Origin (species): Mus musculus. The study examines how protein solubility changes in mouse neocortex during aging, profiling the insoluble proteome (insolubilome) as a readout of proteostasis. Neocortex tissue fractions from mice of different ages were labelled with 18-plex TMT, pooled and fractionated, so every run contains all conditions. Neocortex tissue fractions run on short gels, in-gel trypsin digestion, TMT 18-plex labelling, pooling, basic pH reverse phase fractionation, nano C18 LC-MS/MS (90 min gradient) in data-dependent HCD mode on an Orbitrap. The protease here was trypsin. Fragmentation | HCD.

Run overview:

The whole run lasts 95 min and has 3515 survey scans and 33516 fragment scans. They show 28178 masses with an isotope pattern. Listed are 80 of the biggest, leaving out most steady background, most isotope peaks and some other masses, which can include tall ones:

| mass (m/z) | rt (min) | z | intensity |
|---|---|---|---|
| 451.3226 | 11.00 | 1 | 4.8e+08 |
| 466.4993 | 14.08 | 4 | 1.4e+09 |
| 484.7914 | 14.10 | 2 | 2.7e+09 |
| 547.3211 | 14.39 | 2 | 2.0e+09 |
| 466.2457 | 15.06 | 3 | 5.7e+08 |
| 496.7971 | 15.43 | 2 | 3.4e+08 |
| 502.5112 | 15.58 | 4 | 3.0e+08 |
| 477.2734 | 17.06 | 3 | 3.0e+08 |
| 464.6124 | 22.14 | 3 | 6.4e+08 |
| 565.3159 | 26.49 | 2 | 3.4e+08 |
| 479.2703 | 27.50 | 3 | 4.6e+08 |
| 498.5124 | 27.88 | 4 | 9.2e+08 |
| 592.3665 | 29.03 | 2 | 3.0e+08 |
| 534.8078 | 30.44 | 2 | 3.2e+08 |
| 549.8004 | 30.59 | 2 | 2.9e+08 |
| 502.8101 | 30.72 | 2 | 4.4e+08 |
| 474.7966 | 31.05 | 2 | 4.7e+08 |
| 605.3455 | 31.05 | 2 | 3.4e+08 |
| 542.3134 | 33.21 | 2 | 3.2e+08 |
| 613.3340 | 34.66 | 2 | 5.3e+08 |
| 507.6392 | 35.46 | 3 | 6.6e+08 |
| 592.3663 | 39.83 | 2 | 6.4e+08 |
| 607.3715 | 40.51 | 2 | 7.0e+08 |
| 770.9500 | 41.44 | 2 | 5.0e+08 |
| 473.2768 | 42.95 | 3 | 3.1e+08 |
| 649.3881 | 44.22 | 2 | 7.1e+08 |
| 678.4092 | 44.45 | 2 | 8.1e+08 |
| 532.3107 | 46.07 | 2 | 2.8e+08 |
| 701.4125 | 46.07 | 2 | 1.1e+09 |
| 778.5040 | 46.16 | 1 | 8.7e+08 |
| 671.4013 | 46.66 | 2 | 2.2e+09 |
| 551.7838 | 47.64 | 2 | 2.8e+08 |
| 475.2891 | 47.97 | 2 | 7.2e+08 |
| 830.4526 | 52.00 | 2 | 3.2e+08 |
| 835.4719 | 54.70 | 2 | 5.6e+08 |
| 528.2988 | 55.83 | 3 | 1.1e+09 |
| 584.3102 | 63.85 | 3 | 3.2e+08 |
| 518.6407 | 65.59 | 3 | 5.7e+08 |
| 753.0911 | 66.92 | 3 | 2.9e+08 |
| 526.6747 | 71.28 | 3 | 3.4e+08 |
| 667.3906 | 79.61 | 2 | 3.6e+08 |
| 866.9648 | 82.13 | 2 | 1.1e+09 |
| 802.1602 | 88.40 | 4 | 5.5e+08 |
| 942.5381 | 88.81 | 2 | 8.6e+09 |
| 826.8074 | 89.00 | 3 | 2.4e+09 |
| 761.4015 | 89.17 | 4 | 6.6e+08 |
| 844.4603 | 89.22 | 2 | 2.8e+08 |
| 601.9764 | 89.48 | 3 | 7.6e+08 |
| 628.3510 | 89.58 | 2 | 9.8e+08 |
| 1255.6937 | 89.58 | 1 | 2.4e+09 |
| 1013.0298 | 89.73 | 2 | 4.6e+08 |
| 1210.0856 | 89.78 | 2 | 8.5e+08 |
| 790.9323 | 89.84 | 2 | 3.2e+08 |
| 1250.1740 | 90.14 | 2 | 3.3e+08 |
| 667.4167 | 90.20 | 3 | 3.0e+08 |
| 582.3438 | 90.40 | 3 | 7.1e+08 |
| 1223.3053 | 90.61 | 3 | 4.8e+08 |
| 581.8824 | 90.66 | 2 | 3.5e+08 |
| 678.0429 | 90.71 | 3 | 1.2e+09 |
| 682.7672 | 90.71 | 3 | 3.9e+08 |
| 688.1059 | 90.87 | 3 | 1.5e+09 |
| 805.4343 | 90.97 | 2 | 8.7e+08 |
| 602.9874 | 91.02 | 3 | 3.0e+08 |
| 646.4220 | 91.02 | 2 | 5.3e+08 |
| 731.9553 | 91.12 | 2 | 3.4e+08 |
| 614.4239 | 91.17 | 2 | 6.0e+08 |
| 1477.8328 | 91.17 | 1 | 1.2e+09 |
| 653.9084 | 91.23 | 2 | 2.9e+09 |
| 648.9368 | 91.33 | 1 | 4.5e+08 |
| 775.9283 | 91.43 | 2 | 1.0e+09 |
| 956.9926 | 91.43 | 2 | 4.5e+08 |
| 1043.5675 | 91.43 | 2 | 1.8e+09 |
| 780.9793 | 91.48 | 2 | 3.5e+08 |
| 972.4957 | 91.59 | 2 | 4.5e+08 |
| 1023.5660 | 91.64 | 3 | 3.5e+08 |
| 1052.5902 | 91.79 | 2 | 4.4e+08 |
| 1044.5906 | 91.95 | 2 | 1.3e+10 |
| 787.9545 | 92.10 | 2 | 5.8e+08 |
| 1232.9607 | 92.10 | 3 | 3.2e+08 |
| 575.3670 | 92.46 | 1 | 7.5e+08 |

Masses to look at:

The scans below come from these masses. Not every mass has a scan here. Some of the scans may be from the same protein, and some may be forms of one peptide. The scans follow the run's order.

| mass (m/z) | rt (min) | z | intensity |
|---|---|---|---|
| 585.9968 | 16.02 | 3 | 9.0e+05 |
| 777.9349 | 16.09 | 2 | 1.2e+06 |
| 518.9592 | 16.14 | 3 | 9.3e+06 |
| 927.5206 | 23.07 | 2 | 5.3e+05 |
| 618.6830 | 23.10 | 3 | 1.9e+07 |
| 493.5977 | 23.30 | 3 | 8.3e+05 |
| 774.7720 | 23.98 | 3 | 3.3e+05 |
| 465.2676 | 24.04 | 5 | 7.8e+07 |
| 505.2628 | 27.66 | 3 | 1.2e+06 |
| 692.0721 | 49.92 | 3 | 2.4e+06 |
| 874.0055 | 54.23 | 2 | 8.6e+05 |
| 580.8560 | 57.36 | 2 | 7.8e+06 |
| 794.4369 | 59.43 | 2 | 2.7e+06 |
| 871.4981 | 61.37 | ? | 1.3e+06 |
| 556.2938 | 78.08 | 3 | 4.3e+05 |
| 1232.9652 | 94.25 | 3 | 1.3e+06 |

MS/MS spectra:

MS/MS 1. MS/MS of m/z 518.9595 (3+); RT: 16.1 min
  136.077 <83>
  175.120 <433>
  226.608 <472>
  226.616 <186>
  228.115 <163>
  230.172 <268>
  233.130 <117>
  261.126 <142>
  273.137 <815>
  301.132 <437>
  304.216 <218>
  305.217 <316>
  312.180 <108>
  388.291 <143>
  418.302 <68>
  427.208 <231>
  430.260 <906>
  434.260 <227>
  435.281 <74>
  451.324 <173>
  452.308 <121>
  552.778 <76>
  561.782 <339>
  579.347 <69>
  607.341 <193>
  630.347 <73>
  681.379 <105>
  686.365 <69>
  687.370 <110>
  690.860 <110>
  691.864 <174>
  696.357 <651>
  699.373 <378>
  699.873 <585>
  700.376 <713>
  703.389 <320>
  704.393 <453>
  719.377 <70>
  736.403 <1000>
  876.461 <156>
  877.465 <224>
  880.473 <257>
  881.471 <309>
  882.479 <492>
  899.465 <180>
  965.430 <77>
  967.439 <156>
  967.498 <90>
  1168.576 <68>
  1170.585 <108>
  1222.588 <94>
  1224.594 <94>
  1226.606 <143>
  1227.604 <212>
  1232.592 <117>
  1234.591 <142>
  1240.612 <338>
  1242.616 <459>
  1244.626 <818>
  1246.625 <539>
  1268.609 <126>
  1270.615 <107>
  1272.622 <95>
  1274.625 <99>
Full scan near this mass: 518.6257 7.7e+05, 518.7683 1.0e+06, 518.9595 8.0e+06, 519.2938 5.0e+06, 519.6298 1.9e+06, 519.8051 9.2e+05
Interpretation: (+304.21)-EFDHDRK(+304.21), probability 90%
Labelled peaks: 304.216 is y2^2, 305.217 is intact tag, 430.260 is y4^2, 434.260 is b1, 451.324 is y1, 552.778 is b6^2, 696.357 is b3

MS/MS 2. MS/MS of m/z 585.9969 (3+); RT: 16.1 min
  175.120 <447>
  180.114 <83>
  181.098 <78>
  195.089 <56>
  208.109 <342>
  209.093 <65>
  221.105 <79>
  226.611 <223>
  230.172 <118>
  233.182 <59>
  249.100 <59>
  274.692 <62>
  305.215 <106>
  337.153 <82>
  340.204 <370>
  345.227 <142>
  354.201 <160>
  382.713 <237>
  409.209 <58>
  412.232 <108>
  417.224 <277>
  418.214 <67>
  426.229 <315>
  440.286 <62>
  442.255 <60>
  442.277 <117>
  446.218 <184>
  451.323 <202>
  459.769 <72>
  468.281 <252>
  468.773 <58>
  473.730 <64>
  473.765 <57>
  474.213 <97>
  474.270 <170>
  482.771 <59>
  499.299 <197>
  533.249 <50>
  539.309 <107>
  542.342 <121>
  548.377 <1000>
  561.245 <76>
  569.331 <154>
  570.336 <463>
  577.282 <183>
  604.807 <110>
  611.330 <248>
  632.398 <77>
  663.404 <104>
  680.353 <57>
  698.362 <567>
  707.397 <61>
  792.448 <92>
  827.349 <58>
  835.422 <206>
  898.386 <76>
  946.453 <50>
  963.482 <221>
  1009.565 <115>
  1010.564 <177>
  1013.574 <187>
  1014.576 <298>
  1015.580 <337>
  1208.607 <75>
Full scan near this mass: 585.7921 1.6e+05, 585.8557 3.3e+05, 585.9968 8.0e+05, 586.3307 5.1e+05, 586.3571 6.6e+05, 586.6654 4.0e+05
Interpretation: (+304.21)-HGAHGSLEDPK(+304.21), probability 99%
Labelled peaks: 274.692 is y2^2, 305.215 is intact tag, 354.201 is b4^2, 382.713 is b5^2, 417.224 is b6-18^2, 426.229 is b6^2, 442.277 is b1, 451.323 is y1, 473.765 is b7-18^2, 482.771 is b7^2, 499.299 is b2, 542.342 is a3, 548.377 is y2, 570.336 is b3, 604.807 is b9^2, 663.404 is y3, 707.397 is b4, 792.448 is y4, 1208.607 is b9

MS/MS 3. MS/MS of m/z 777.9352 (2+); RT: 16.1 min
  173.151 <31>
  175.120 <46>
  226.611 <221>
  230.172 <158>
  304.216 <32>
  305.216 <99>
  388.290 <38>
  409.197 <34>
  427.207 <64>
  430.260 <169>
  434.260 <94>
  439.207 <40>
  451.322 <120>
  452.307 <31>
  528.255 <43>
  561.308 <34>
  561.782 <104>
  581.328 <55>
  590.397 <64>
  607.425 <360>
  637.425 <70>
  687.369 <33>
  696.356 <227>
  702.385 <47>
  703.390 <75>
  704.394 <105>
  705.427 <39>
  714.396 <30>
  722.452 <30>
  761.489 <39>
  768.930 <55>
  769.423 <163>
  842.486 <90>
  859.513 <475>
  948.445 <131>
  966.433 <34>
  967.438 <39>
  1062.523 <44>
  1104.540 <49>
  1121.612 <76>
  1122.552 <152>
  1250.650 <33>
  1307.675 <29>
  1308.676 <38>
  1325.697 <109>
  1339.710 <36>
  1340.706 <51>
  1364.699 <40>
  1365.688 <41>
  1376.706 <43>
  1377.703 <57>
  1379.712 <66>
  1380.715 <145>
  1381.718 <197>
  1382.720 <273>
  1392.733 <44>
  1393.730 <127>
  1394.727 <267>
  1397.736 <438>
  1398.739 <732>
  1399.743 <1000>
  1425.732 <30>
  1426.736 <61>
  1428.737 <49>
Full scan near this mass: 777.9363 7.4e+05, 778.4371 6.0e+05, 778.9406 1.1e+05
Same neutral mass as scan 1, in a different charge state and at about the same time. Recurring here: scan 1's b1, b3, y1 and y4^2.
Interpretation: (+304.21)-EFDHDRK(+304.21), probability 99%
Labelled peaks: 305.216 is intact tag, 409.197 is internal-HDR, 430.260 is y4^2, 434.260 is b1, 451.322 is y1, 561.308 is y6^2, 581.328 is b2, 590.397 is y2-17, 607.425 is y2, 696.356 is b3, 705.427 is y3-17, 722.452 is y3, 768.930 is precursor-18^2, 769.423 is precursor-17^2, 842.486 is y4-17, 859.513 is y4, 948.445 is b5, 1104.540 is b6, 1121.612 is y6

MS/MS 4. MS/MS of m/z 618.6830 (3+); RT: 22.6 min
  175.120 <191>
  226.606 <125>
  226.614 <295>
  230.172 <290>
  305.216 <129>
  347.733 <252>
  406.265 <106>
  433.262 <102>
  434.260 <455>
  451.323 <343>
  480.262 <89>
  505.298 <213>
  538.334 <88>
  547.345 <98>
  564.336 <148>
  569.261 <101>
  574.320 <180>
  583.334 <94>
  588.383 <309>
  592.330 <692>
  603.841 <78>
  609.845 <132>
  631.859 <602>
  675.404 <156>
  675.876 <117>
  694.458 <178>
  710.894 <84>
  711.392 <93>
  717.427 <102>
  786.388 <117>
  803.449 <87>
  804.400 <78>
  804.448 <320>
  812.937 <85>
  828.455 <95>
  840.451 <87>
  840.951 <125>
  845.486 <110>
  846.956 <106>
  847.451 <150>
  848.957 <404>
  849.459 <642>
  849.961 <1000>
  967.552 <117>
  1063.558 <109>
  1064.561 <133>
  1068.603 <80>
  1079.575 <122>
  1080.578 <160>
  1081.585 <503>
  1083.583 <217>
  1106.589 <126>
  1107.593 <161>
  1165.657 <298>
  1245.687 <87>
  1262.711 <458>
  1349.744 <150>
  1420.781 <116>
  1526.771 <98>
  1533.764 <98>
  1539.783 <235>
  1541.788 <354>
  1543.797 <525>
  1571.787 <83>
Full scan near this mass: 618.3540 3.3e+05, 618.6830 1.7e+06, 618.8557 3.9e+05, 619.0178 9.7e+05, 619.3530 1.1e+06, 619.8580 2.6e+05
Interpretation: (+304.21)-EASPPTSADK(+304.21)SR, probability 99%
Labelled peaks: 175.120 is y1, 305.216 is intact tag, 347.733 is y3^2, 406.265 is a1, 434.260 is b1, 505.298 is b2, 564.336 is a3, 569.261 is internal-PPTSAD, 574.320 is b3-18, 583.334 is y8^2, 592.330 is b3, 631.859 is y9^2, 694.458 is y3, 710.894 is y11^2, 711.392 is y11^2 iso1, 967.552 is y6, 1068.603 is y7, 1165.657 is y8, 1245.687 is y9-17, 1262.711 is y9, 1349.744 is y10, 1420.781 is y11

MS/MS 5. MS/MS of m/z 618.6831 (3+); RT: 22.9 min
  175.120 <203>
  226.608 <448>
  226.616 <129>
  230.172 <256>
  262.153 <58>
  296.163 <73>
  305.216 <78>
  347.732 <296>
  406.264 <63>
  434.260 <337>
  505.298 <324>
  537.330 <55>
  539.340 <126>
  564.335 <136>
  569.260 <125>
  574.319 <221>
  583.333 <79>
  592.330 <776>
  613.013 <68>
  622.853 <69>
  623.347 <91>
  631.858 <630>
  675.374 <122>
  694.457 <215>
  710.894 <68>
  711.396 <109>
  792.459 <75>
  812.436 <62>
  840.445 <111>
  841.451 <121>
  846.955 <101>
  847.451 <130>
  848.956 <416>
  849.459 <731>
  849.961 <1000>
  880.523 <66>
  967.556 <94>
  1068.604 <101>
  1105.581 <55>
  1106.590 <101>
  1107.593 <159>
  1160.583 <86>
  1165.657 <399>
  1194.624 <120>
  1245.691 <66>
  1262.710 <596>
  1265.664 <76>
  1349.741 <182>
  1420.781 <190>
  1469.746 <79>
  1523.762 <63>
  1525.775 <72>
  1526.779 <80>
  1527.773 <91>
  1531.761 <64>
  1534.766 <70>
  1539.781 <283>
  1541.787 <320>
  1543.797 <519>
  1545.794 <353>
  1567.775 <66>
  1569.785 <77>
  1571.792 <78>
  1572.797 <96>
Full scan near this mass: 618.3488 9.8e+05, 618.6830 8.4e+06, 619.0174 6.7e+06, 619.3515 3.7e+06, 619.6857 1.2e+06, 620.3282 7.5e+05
The same precursor as scan 4 and at about the same time. Recurring here: that scan's y7, y8, y8^2, y9, y9^2, y10, y11 and y11^2.
Interpretation: (+304.21)-EASPPTSADK(+304.21)SR, probability 99%
Labelled peaks: 175.120 is y1, 262.153 is y2, 296.163 is internal-PPT, 305.216 is intact tag, 347.732 is y3^2, 406.264 is a1, 434.260 is b1, 505.298 is b2, 564.335 is a3, 569.260 is internal-PPTSAD, 574.319 is b3-18, 583.333 is y8^2, 592.330 is b3, 613.013 is precursor-17^3, 622.853 is y9-18^2, 623.347 is y9-17^2, 631.858 is y9^2, 675.374 is y10^2, 694.457 is y3, 710.894 is y11^2, 711.396 is y11^2 iso1, 792.459 is y4-17, 880.523 is y5, 967.556 is y6, 1068.604 is y7, 1160.583 is b9, 1165.657 is y8, 1245.691 is y9-17, 1262.710 is y9, 1349.741 is y10, 1420.781 is y11

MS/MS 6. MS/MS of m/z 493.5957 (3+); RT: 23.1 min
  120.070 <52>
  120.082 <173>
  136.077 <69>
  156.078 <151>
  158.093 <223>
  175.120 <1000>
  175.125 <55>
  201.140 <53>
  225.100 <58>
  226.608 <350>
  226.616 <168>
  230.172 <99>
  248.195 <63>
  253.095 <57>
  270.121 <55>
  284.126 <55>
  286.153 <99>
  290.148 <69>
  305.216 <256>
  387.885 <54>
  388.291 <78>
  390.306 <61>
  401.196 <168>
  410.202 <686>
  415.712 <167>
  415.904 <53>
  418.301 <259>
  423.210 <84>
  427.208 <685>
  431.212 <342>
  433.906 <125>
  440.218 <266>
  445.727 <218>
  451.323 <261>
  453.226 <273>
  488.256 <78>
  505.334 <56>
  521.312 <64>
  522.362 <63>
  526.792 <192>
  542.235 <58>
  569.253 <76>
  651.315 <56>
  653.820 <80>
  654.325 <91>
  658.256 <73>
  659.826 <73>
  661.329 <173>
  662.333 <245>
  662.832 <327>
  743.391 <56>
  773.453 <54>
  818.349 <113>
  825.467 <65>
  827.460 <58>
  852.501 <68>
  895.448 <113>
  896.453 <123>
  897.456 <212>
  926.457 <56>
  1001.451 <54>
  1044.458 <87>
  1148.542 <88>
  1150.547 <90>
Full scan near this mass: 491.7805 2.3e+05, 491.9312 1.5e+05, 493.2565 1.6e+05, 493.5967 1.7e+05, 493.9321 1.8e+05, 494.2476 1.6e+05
Interpretation: (+304.21)-LSREFDHDR, probability 99%
Labelled peaks: 120.082 is imm F, 158.093 is y1-17, 175.120 is y1, 290.148 is y2, 305.216 is intact tag, 390.306 is a1, 418.301 is b1, 427.208 is y3, 505.334 is b2, 526.792 is b6^2, 542.235 is y4, 773.453 is b4-17, 818.349 is y6, 1044.458 is y8-17

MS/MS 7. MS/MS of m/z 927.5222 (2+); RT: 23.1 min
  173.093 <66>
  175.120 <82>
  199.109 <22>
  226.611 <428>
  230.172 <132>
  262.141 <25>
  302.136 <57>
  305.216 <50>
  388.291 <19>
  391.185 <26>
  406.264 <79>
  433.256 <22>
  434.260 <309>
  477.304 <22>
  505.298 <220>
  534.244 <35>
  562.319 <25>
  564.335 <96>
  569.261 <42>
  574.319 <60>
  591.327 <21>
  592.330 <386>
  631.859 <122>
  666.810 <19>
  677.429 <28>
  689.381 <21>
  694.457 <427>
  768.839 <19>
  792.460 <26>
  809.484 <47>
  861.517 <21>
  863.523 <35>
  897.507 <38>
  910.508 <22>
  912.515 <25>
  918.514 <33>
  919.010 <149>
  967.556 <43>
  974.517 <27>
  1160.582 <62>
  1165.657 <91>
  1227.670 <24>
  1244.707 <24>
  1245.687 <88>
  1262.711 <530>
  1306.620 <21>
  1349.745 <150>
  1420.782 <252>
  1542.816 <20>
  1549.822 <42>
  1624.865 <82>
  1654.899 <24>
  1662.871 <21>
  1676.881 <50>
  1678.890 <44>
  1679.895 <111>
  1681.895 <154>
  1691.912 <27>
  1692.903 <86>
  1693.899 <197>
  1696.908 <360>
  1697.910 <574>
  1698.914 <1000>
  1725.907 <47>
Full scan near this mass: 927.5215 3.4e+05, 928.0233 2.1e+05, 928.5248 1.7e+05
Same neutral mass as scan 5, at another charge and at about the same time. The peaks in common include that scan's y1, y3, y6, y8, y9, y9^2, y10 and y11.
Interpretation: (+304.21)-EASPPTSADK(+304.21)SR, probability 99%
Labelled peaks: 175.120 is y1, 199.109 is internal-PT, 305.216 is intact tag, 406.264 is a1, 434.260 is b1, 477.304 is a2, 505.298 is b2, 564.335 is a3, 569.261 is internal-PPTSAD, 574.319 is b3-18, 592.330 is b3, 631.859 is y9^2, 677.429 is y3-17, 689.381 is b4, 694.457 is y3, 792.460 is y4-17, 809.484 is y4, 918.514 is precursor-18^2, 919.010 is precursor-17^2, 967.556 is y6, 974.517 is b7, 1160.582 is b9, 1165.657 is y8, 1244.707 is y9-18, 1245.687 is y9-17, 1262.711 is y9, 1349.745 is y10, 1420.782 is y11

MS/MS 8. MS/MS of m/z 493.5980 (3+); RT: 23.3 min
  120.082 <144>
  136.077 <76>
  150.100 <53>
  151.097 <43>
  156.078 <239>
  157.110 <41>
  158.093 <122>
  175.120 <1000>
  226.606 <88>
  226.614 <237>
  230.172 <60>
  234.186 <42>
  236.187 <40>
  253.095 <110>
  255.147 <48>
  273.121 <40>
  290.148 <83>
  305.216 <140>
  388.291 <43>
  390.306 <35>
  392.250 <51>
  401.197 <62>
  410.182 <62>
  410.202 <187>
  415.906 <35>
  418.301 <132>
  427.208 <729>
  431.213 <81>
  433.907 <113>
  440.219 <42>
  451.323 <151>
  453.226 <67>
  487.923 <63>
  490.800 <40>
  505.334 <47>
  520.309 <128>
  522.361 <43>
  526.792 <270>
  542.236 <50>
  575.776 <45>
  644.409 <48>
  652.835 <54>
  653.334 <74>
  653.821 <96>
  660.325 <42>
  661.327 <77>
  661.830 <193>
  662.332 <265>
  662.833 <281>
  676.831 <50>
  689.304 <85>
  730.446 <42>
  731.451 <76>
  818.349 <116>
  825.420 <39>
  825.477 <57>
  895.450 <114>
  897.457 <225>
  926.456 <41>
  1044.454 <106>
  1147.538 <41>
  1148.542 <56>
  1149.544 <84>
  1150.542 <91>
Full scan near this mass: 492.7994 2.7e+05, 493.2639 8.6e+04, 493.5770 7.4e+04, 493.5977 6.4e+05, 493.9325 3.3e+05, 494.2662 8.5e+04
Same precursor as scan 6 and at about the same time. Recurring here: scan 6's b1, b2, b6^2, y1, y2, y3, y4 and y6.
Interpretation: (+304.21)-LSREFDHDR, probability 99%
Labelled peaks: 120.082 is imm F, 157.110 is y1-18, 158.093 is y1-17, 175.120 is y1, 253.095 is internal-DH, 273.121 is y2-17, 290.148 is y2, 305.216 is intact tag, 390.306 is a1, 410.182 is y3-17, 418.301 is b1, 427.208 is y3, 487.923 is precursor-17^3, 505.334 is b2, 526.792 is b6^2, 542.236 is y4, 644.409 is b3-17, 652.835 is b8^2, 653.334 is b8^2 iso1, 689.304 is y5, 818.349 is y6, 1044.454 is y8-17

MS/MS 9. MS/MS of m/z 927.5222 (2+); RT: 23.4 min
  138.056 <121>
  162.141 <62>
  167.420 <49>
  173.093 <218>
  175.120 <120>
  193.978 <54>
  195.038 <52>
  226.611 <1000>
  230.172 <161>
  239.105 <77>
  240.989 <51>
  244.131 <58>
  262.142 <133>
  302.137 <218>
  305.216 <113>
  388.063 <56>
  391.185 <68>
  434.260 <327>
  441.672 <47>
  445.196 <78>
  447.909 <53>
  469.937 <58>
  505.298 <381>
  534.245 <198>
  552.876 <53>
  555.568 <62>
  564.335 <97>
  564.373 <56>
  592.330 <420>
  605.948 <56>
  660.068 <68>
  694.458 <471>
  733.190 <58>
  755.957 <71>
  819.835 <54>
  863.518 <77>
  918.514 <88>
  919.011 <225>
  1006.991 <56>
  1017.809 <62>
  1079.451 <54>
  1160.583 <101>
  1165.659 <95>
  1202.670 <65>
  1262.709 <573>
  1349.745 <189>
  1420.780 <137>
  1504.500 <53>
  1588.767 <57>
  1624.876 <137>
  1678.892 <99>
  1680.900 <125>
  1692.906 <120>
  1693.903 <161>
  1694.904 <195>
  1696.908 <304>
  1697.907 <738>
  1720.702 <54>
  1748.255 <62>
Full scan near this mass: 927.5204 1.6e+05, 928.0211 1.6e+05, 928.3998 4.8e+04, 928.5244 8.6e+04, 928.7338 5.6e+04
Same precursor as scan 7 and at about the same time. Shared peaks include that scan's b3, b9, y1, y3, y8, y9, y10 and y11.
Interpretation: (+304.21)-EASPPTSADK(+304.21)SR, probability 99%
Labelled peaks: 175.120 is y1, 305.216 is intact tag, 434.260 is b1, 505.298 is b2, 564.335 is a3, 592.330 is b3, 694.458 is y3, 918.514 is precursor-18^2, 919.011 is precursor-17^2, 1160.583 is b9, 1165.659 is y8, 1262.709 is y9, 1349.745 is y10, 1420.780 is y11

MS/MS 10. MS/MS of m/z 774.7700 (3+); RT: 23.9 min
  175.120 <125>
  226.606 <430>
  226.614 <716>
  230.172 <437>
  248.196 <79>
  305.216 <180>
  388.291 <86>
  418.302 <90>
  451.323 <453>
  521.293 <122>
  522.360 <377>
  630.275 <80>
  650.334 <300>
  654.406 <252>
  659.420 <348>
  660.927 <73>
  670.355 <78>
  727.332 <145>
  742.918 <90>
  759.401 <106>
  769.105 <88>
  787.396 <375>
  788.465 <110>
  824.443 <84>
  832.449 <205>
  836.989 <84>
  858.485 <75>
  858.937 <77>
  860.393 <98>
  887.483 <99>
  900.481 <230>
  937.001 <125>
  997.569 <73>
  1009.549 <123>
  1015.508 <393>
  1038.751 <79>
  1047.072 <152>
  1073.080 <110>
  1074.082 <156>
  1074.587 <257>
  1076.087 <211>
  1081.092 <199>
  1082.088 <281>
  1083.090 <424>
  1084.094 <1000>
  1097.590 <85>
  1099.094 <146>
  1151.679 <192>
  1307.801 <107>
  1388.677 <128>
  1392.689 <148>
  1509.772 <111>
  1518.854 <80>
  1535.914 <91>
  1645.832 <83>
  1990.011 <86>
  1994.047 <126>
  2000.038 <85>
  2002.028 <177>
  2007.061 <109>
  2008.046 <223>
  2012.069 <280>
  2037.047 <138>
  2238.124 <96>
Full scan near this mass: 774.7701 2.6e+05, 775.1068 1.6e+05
Interpretation: (+304.21)-SEEHIDSK(+304.21)EHAK(+304.21), probability 99%
Labelled peaks: 305.216 is intact tag, 451.323 is y1, 521.293 is b2, 522.360 is y2, 650.334 is b3, 654.406 is y6^2, 659.420 is y3, 759.401 is a4, 787.396 is b4, 788.465 is y4, 832.449 is b9^2, 836.989 is y9^2, 900.481 is b5, 1015.508 is b6, 1307.801 is y6, 1535.914 is y8

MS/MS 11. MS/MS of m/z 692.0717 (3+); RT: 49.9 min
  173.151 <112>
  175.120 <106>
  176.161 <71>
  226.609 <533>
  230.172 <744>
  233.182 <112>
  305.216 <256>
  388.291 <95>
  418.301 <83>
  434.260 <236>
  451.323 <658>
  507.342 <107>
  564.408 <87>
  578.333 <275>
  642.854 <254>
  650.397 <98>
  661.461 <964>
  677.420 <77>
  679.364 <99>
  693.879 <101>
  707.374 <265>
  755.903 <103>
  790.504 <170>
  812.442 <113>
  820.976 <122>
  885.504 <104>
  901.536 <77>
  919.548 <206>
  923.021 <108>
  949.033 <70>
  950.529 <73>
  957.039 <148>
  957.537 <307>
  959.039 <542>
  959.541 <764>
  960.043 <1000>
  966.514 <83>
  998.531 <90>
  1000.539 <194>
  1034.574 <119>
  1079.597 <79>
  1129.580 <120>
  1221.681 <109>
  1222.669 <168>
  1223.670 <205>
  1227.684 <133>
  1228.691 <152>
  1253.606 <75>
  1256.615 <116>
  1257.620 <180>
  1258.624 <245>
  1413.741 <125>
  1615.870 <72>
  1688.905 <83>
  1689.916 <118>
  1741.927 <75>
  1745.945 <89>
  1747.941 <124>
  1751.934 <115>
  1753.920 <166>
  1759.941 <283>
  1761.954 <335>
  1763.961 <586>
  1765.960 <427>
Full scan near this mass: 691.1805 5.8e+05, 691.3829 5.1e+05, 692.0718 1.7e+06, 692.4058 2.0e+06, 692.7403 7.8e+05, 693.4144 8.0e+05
Interpretation: (+304.21)-ESSK(+304.21)DEEPLK(+304.21), probability 99%
Labelled peaks: 305.216 is intact tag, 434.260 is b1, 451.323 is y1, 564.408 is y2, 578.333 is b5^2, 642.854 is b6^2, 661.461 is y3, 707.374 is b7^2, 755.903 is b8^2, 790.504 is y4, 812.442 is b9^2, 820.976 is y9^2, 901.536 is y5-18, 919.548 is y5, 1034.574 is y6, 1413.741 is b7

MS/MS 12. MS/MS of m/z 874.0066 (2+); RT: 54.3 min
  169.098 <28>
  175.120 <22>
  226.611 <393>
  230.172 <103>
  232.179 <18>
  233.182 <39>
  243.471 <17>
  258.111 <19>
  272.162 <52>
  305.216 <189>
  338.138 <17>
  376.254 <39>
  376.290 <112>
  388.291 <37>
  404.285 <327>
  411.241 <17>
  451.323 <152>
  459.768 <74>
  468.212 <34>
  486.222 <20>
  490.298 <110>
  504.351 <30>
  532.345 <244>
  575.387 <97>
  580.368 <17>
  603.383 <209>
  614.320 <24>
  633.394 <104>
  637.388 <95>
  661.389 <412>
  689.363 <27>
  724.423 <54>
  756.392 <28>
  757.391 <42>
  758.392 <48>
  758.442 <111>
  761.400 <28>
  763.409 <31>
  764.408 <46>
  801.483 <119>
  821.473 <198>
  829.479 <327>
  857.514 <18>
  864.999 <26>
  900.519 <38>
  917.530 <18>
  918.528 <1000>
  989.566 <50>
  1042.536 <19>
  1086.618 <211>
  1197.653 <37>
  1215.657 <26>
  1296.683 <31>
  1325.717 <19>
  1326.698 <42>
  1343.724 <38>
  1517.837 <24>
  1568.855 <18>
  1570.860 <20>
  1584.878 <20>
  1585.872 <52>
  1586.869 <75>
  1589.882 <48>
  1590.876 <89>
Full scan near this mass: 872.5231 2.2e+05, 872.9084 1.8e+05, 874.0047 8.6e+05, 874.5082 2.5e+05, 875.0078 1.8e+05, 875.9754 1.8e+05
Interpretation: (+304.21)-VQEPAPPSGEK(+304.21), probability 99%
Labelled peaks: 169.098 is internal-PA, 258.111 is internal-QE, 305.216 is intact tag, 376.290 is a1, 404.285 is b1, 411.241 is y5^2, 451.323 is y1, 459.768 is y6^2, 468.212 is internal-PPSGE, 504.351 is a2, 532.345 is b2, 580.368 is y2, 633.394 is a3, 637.388 is y3, 661.389 is b3, 724.423 is y4, 758.442 is b4, 801.483 is a5, 821.473 is y5, 829.479 is b5, 864.999 is precursor-18^2, 900.519 is y6-18, 918.528 is y6, 989.566 is y7, 1086.618 is y8, 1197.653 is y9-18, 1215.657 is y9, 1296.683 is b10, 1325.717 is y10-18, 1326.698 is y10-17, 1343.724 is y10

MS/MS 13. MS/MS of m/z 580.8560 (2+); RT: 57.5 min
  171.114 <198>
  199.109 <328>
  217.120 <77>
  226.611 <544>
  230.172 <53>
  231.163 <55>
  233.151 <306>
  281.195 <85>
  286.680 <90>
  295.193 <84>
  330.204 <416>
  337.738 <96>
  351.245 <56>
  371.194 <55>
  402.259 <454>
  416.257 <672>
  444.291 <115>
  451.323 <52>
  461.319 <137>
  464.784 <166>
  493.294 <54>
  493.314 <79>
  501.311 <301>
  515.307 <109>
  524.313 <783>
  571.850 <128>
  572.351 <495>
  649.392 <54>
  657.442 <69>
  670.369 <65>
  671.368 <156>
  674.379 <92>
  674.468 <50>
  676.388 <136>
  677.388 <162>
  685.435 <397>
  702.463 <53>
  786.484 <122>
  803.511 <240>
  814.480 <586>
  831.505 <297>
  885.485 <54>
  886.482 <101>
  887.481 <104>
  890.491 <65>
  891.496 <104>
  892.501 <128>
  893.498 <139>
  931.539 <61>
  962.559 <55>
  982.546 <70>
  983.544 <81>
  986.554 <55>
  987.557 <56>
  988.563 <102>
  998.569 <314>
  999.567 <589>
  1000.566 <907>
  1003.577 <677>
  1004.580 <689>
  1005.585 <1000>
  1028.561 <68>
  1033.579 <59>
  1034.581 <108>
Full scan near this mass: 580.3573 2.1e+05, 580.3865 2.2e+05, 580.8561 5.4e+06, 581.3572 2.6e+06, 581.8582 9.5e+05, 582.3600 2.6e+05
Interpretation: (+304.21)-RQLEPTL, probability 95%
Labelled peaks: 233.151 is y2, 330.204 is y3, 371.194 is internal-QLE, 416.257 is b4^2, 461.319 is b1, 464.784 is b5^2, 515.307 is b6^2, 571.850 is precursor-18^2, 572.351 is b2-17, 674.468 is a3, 685.435 is b3-17, 702.463 is b3, 803.511 is a4, 814.480 is b4-17, 831.505 is b4

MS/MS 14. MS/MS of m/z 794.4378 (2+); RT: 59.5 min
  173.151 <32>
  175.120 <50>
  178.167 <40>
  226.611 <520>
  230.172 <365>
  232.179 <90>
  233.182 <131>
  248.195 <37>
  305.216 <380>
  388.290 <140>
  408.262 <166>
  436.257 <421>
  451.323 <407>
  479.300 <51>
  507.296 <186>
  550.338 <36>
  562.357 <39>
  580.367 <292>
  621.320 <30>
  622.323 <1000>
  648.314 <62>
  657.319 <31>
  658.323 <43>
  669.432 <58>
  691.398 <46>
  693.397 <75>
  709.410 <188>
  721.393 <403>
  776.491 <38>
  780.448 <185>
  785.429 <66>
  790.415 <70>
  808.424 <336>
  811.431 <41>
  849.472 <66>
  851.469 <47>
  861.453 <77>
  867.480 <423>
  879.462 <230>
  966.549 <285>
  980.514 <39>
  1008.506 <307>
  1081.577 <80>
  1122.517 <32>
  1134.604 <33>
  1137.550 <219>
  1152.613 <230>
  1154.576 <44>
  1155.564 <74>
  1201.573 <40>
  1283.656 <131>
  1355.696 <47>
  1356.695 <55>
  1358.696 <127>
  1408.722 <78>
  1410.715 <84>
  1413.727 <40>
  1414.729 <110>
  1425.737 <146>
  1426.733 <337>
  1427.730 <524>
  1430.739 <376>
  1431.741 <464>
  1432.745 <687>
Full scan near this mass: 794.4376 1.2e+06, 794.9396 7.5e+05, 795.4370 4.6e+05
Interpretation: (+304.21)-MADVSAEEK(+304.21), probability 99%
Labelled peaks: 305.216 is intact tag, 408.262 is a1, 436.257 is b1, 451.323 is y1, 479.300 is a2, 507.296 is b2, 562.357 is y2-18, 580.367 is y2, 622.323 is b3, 691.398 is y3-18, 693.397 is a4, 709.410 is y3, 721.393 is b4, 780.448 is y4, 785.429 is precursor-18^2, 790.415 is b5-18, 808.424 is b5, 849.472 is y5-18, 851.469 is a6, 861.453 is b6-18, 867.480 is y5, 879.462 is b6, 966.549 is y6, 980.514 is a7, 1008.506 is b7, 1081.577 is y7, 1134.604 is y8-18, 1137.550 is b8, 1152.613 is y8

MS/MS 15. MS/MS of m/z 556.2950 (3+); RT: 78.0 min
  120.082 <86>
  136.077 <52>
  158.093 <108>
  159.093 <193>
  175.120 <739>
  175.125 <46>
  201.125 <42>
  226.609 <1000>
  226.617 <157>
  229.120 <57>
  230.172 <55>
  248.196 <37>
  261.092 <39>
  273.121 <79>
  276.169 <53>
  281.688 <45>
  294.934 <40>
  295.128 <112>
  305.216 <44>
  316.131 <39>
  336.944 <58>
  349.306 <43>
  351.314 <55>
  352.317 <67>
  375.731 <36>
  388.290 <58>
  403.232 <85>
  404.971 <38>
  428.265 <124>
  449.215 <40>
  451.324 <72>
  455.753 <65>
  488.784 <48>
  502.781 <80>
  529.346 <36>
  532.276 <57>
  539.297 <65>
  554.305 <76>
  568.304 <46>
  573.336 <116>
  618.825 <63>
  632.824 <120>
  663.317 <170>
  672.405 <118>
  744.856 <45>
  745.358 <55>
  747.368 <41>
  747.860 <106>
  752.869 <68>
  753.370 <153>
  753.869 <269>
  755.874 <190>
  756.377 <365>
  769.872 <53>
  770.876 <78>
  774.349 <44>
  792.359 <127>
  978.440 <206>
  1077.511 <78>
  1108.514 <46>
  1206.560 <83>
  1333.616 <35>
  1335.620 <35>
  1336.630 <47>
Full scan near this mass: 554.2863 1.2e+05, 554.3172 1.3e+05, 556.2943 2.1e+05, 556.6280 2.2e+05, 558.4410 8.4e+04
Interpretation: (+304.21)-REVWEMELDR, probability 99%
Labelled peaks: 158.093 is y1-17, 159.093 is imm W, 175.120 is y1, 273.121 is y2-17, 305.216 is intact tag, 403.232 is y3, 502.781 is b5^2, 532.276 is y4, 568.304 is b6^2, 573.336 is b2-17, 632.824 is b7^2, 663.317 is y5, 672.405 is b3-17, 774.349 is y6-18, 792.359 is y6, 978.440 is y7, 1077.511 is y8, 1206.560 is y9

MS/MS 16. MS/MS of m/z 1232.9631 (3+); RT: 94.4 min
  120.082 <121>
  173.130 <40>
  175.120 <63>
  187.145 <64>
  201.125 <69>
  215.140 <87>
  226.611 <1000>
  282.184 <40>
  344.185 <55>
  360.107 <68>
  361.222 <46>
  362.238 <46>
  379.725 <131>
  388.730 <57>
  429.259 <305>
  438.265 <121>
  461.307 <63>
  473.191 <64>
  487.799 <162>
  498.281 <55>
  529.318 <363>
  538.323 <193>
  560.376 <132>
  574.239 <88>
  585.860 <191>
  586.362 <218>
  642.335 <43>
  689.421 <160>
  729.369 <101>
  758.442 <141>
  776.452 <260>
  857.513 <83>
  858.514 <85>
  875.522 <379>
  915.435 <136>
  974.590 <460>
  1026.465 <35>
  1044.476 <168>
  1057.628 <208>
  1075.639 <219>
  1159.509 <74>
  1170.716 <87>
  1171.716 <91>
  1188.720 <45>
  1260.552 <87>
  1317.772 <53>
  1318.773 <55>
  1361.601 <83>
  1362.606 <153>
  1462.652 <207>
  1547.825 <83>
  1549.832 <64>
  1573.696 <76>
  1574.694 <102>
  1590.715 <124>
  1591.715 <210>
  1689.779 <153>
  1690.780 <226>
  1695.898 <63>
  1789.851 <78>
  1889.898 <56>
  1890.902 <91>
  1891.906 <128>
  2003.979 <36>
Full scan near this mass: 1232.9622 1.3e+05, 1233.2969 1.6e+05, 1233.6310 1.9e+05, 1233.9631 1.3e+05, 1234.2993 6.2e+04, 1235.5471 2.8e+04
Interpretation: (+304.21)-GVVESVVTIEDDFITVVQTTTDEGESGSHSVR, probability 99%
Labelled peaks: 120.082 is imm F, 173.130 is internal-VT-28, 175.120 is y1, 187.145 is internal-TI-28, 201.125 is internal-VT, 215.140 is internal-TI, 344.185 is internal-TIE, 360.107 is internal-EDD, 361.222 is y3, 362.238 is b1, 461.307 is b2, 473.191 is internal-IEDD, 498.281 is y4, 560.376 is b3, 642.335 is y6, 689.421 is b4, 729.369 is y7, 758.442 is b5-18, 776.452 is b5, 857.513 is b6-18, 858.514 is b6-18 iso1, 875.522 is b6, 915.435 is y9, 974.590 is b7, 1026.465 is y10-18, 1044.476 is y10, 1057.628 is b8-18, 1075.639 is b8, 1159.509 is y11, 1170.716 is b9-18, 1171.716 is b9-18 iso1, 1188.720 is b9, 1260.552 is y12, 1317.772 is b10, 1318.773 is b10 iso1, 1361.601 is y13, 1462.652 is y14, 1547.825 is b12, 1573.696 is y15-17, 1574.694 is y15-17 iso1, 1590.715 is y15, 1591.715 is y15 iso1, 1689.779 is y16, 1690.780 is y16 iso1, 1889.898 is y18, 1890.902 is y18 iso1, 1891.906 is y18 iso2

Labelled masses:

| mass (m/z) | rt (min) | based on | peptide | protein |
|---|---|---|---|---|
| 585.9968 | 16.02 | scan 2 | (+304.21)-HGAHGSLEDPK(+304.21) | Ubac1 |
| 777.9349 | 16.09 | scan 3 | (+304.21)-EFDHDRK(+304.21) | Map2 |
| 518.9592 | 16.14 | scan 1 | (+304.21)-EFDHDRK(+304.21) | Map2 |
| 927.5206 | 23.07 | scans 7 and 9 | (+304.21)-EASPPTSADK(+304.21)SR | Map2 |
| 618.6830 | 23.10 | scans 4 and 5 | (+304.21)-EASPPTSADK(+304.21)SR | Map2 |
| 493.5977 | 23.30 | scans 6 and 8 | (+304.21)-LSREFDHDR | Map2 |
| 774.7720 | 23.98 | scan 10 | (+304.21)-SEEHIDSK(+304.21)EHAK(+304.21) | Map2 |
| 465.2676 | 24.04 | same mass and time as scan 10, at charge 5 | (+304.21)-SEEHIDSK(+304.21)EHAK(+304.21) | Map2 |
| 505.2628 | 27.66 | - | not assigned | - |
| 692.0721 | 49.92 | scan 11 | (+304.21)-ESSK(+304.21)DEEPLK(+304.21) | Map2 |
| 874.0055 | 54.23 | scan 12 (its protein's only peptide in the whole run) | (+304.21)-VQEPAPPSGEK(+304.21) | Gse1 (rests on one peptide) |
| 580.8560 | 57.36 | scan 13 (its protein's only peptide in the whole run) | (+304.21)-RQLEPTL | Chmp7 (rests on one peptide) |
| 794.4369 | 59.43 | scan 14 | (+304.21)-MADVSAEEK(+304.21) | Ubac1 |
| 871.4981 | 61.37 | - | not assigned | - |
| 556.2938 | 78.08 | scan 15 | (+304.21)-REVWEMELDR | Rnf214 (or a close relative) |
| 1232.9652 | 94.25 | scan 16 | (+304.21)-GVVESVVTIEDDFITVVQTTTDEGESGSHSVR | Map2 |

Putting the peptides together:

- Scans 1, 3, 4, 5, 6, 7, 8, 9, 10, 11 and 16: 6 peptides of Microtubule-associated protein 2 (Map2, P20357). These scans cover residues 363-372, 936-957, 969-980 and 1285-1316 of its 1828 residues.
- Scans 2 and 14: 2 peptides of Ubiquitin-associated domain-containing protein 1 (Ubac1, Q8VDI7). These scans cover residues 46-56 and 103-111 of its 409 residues.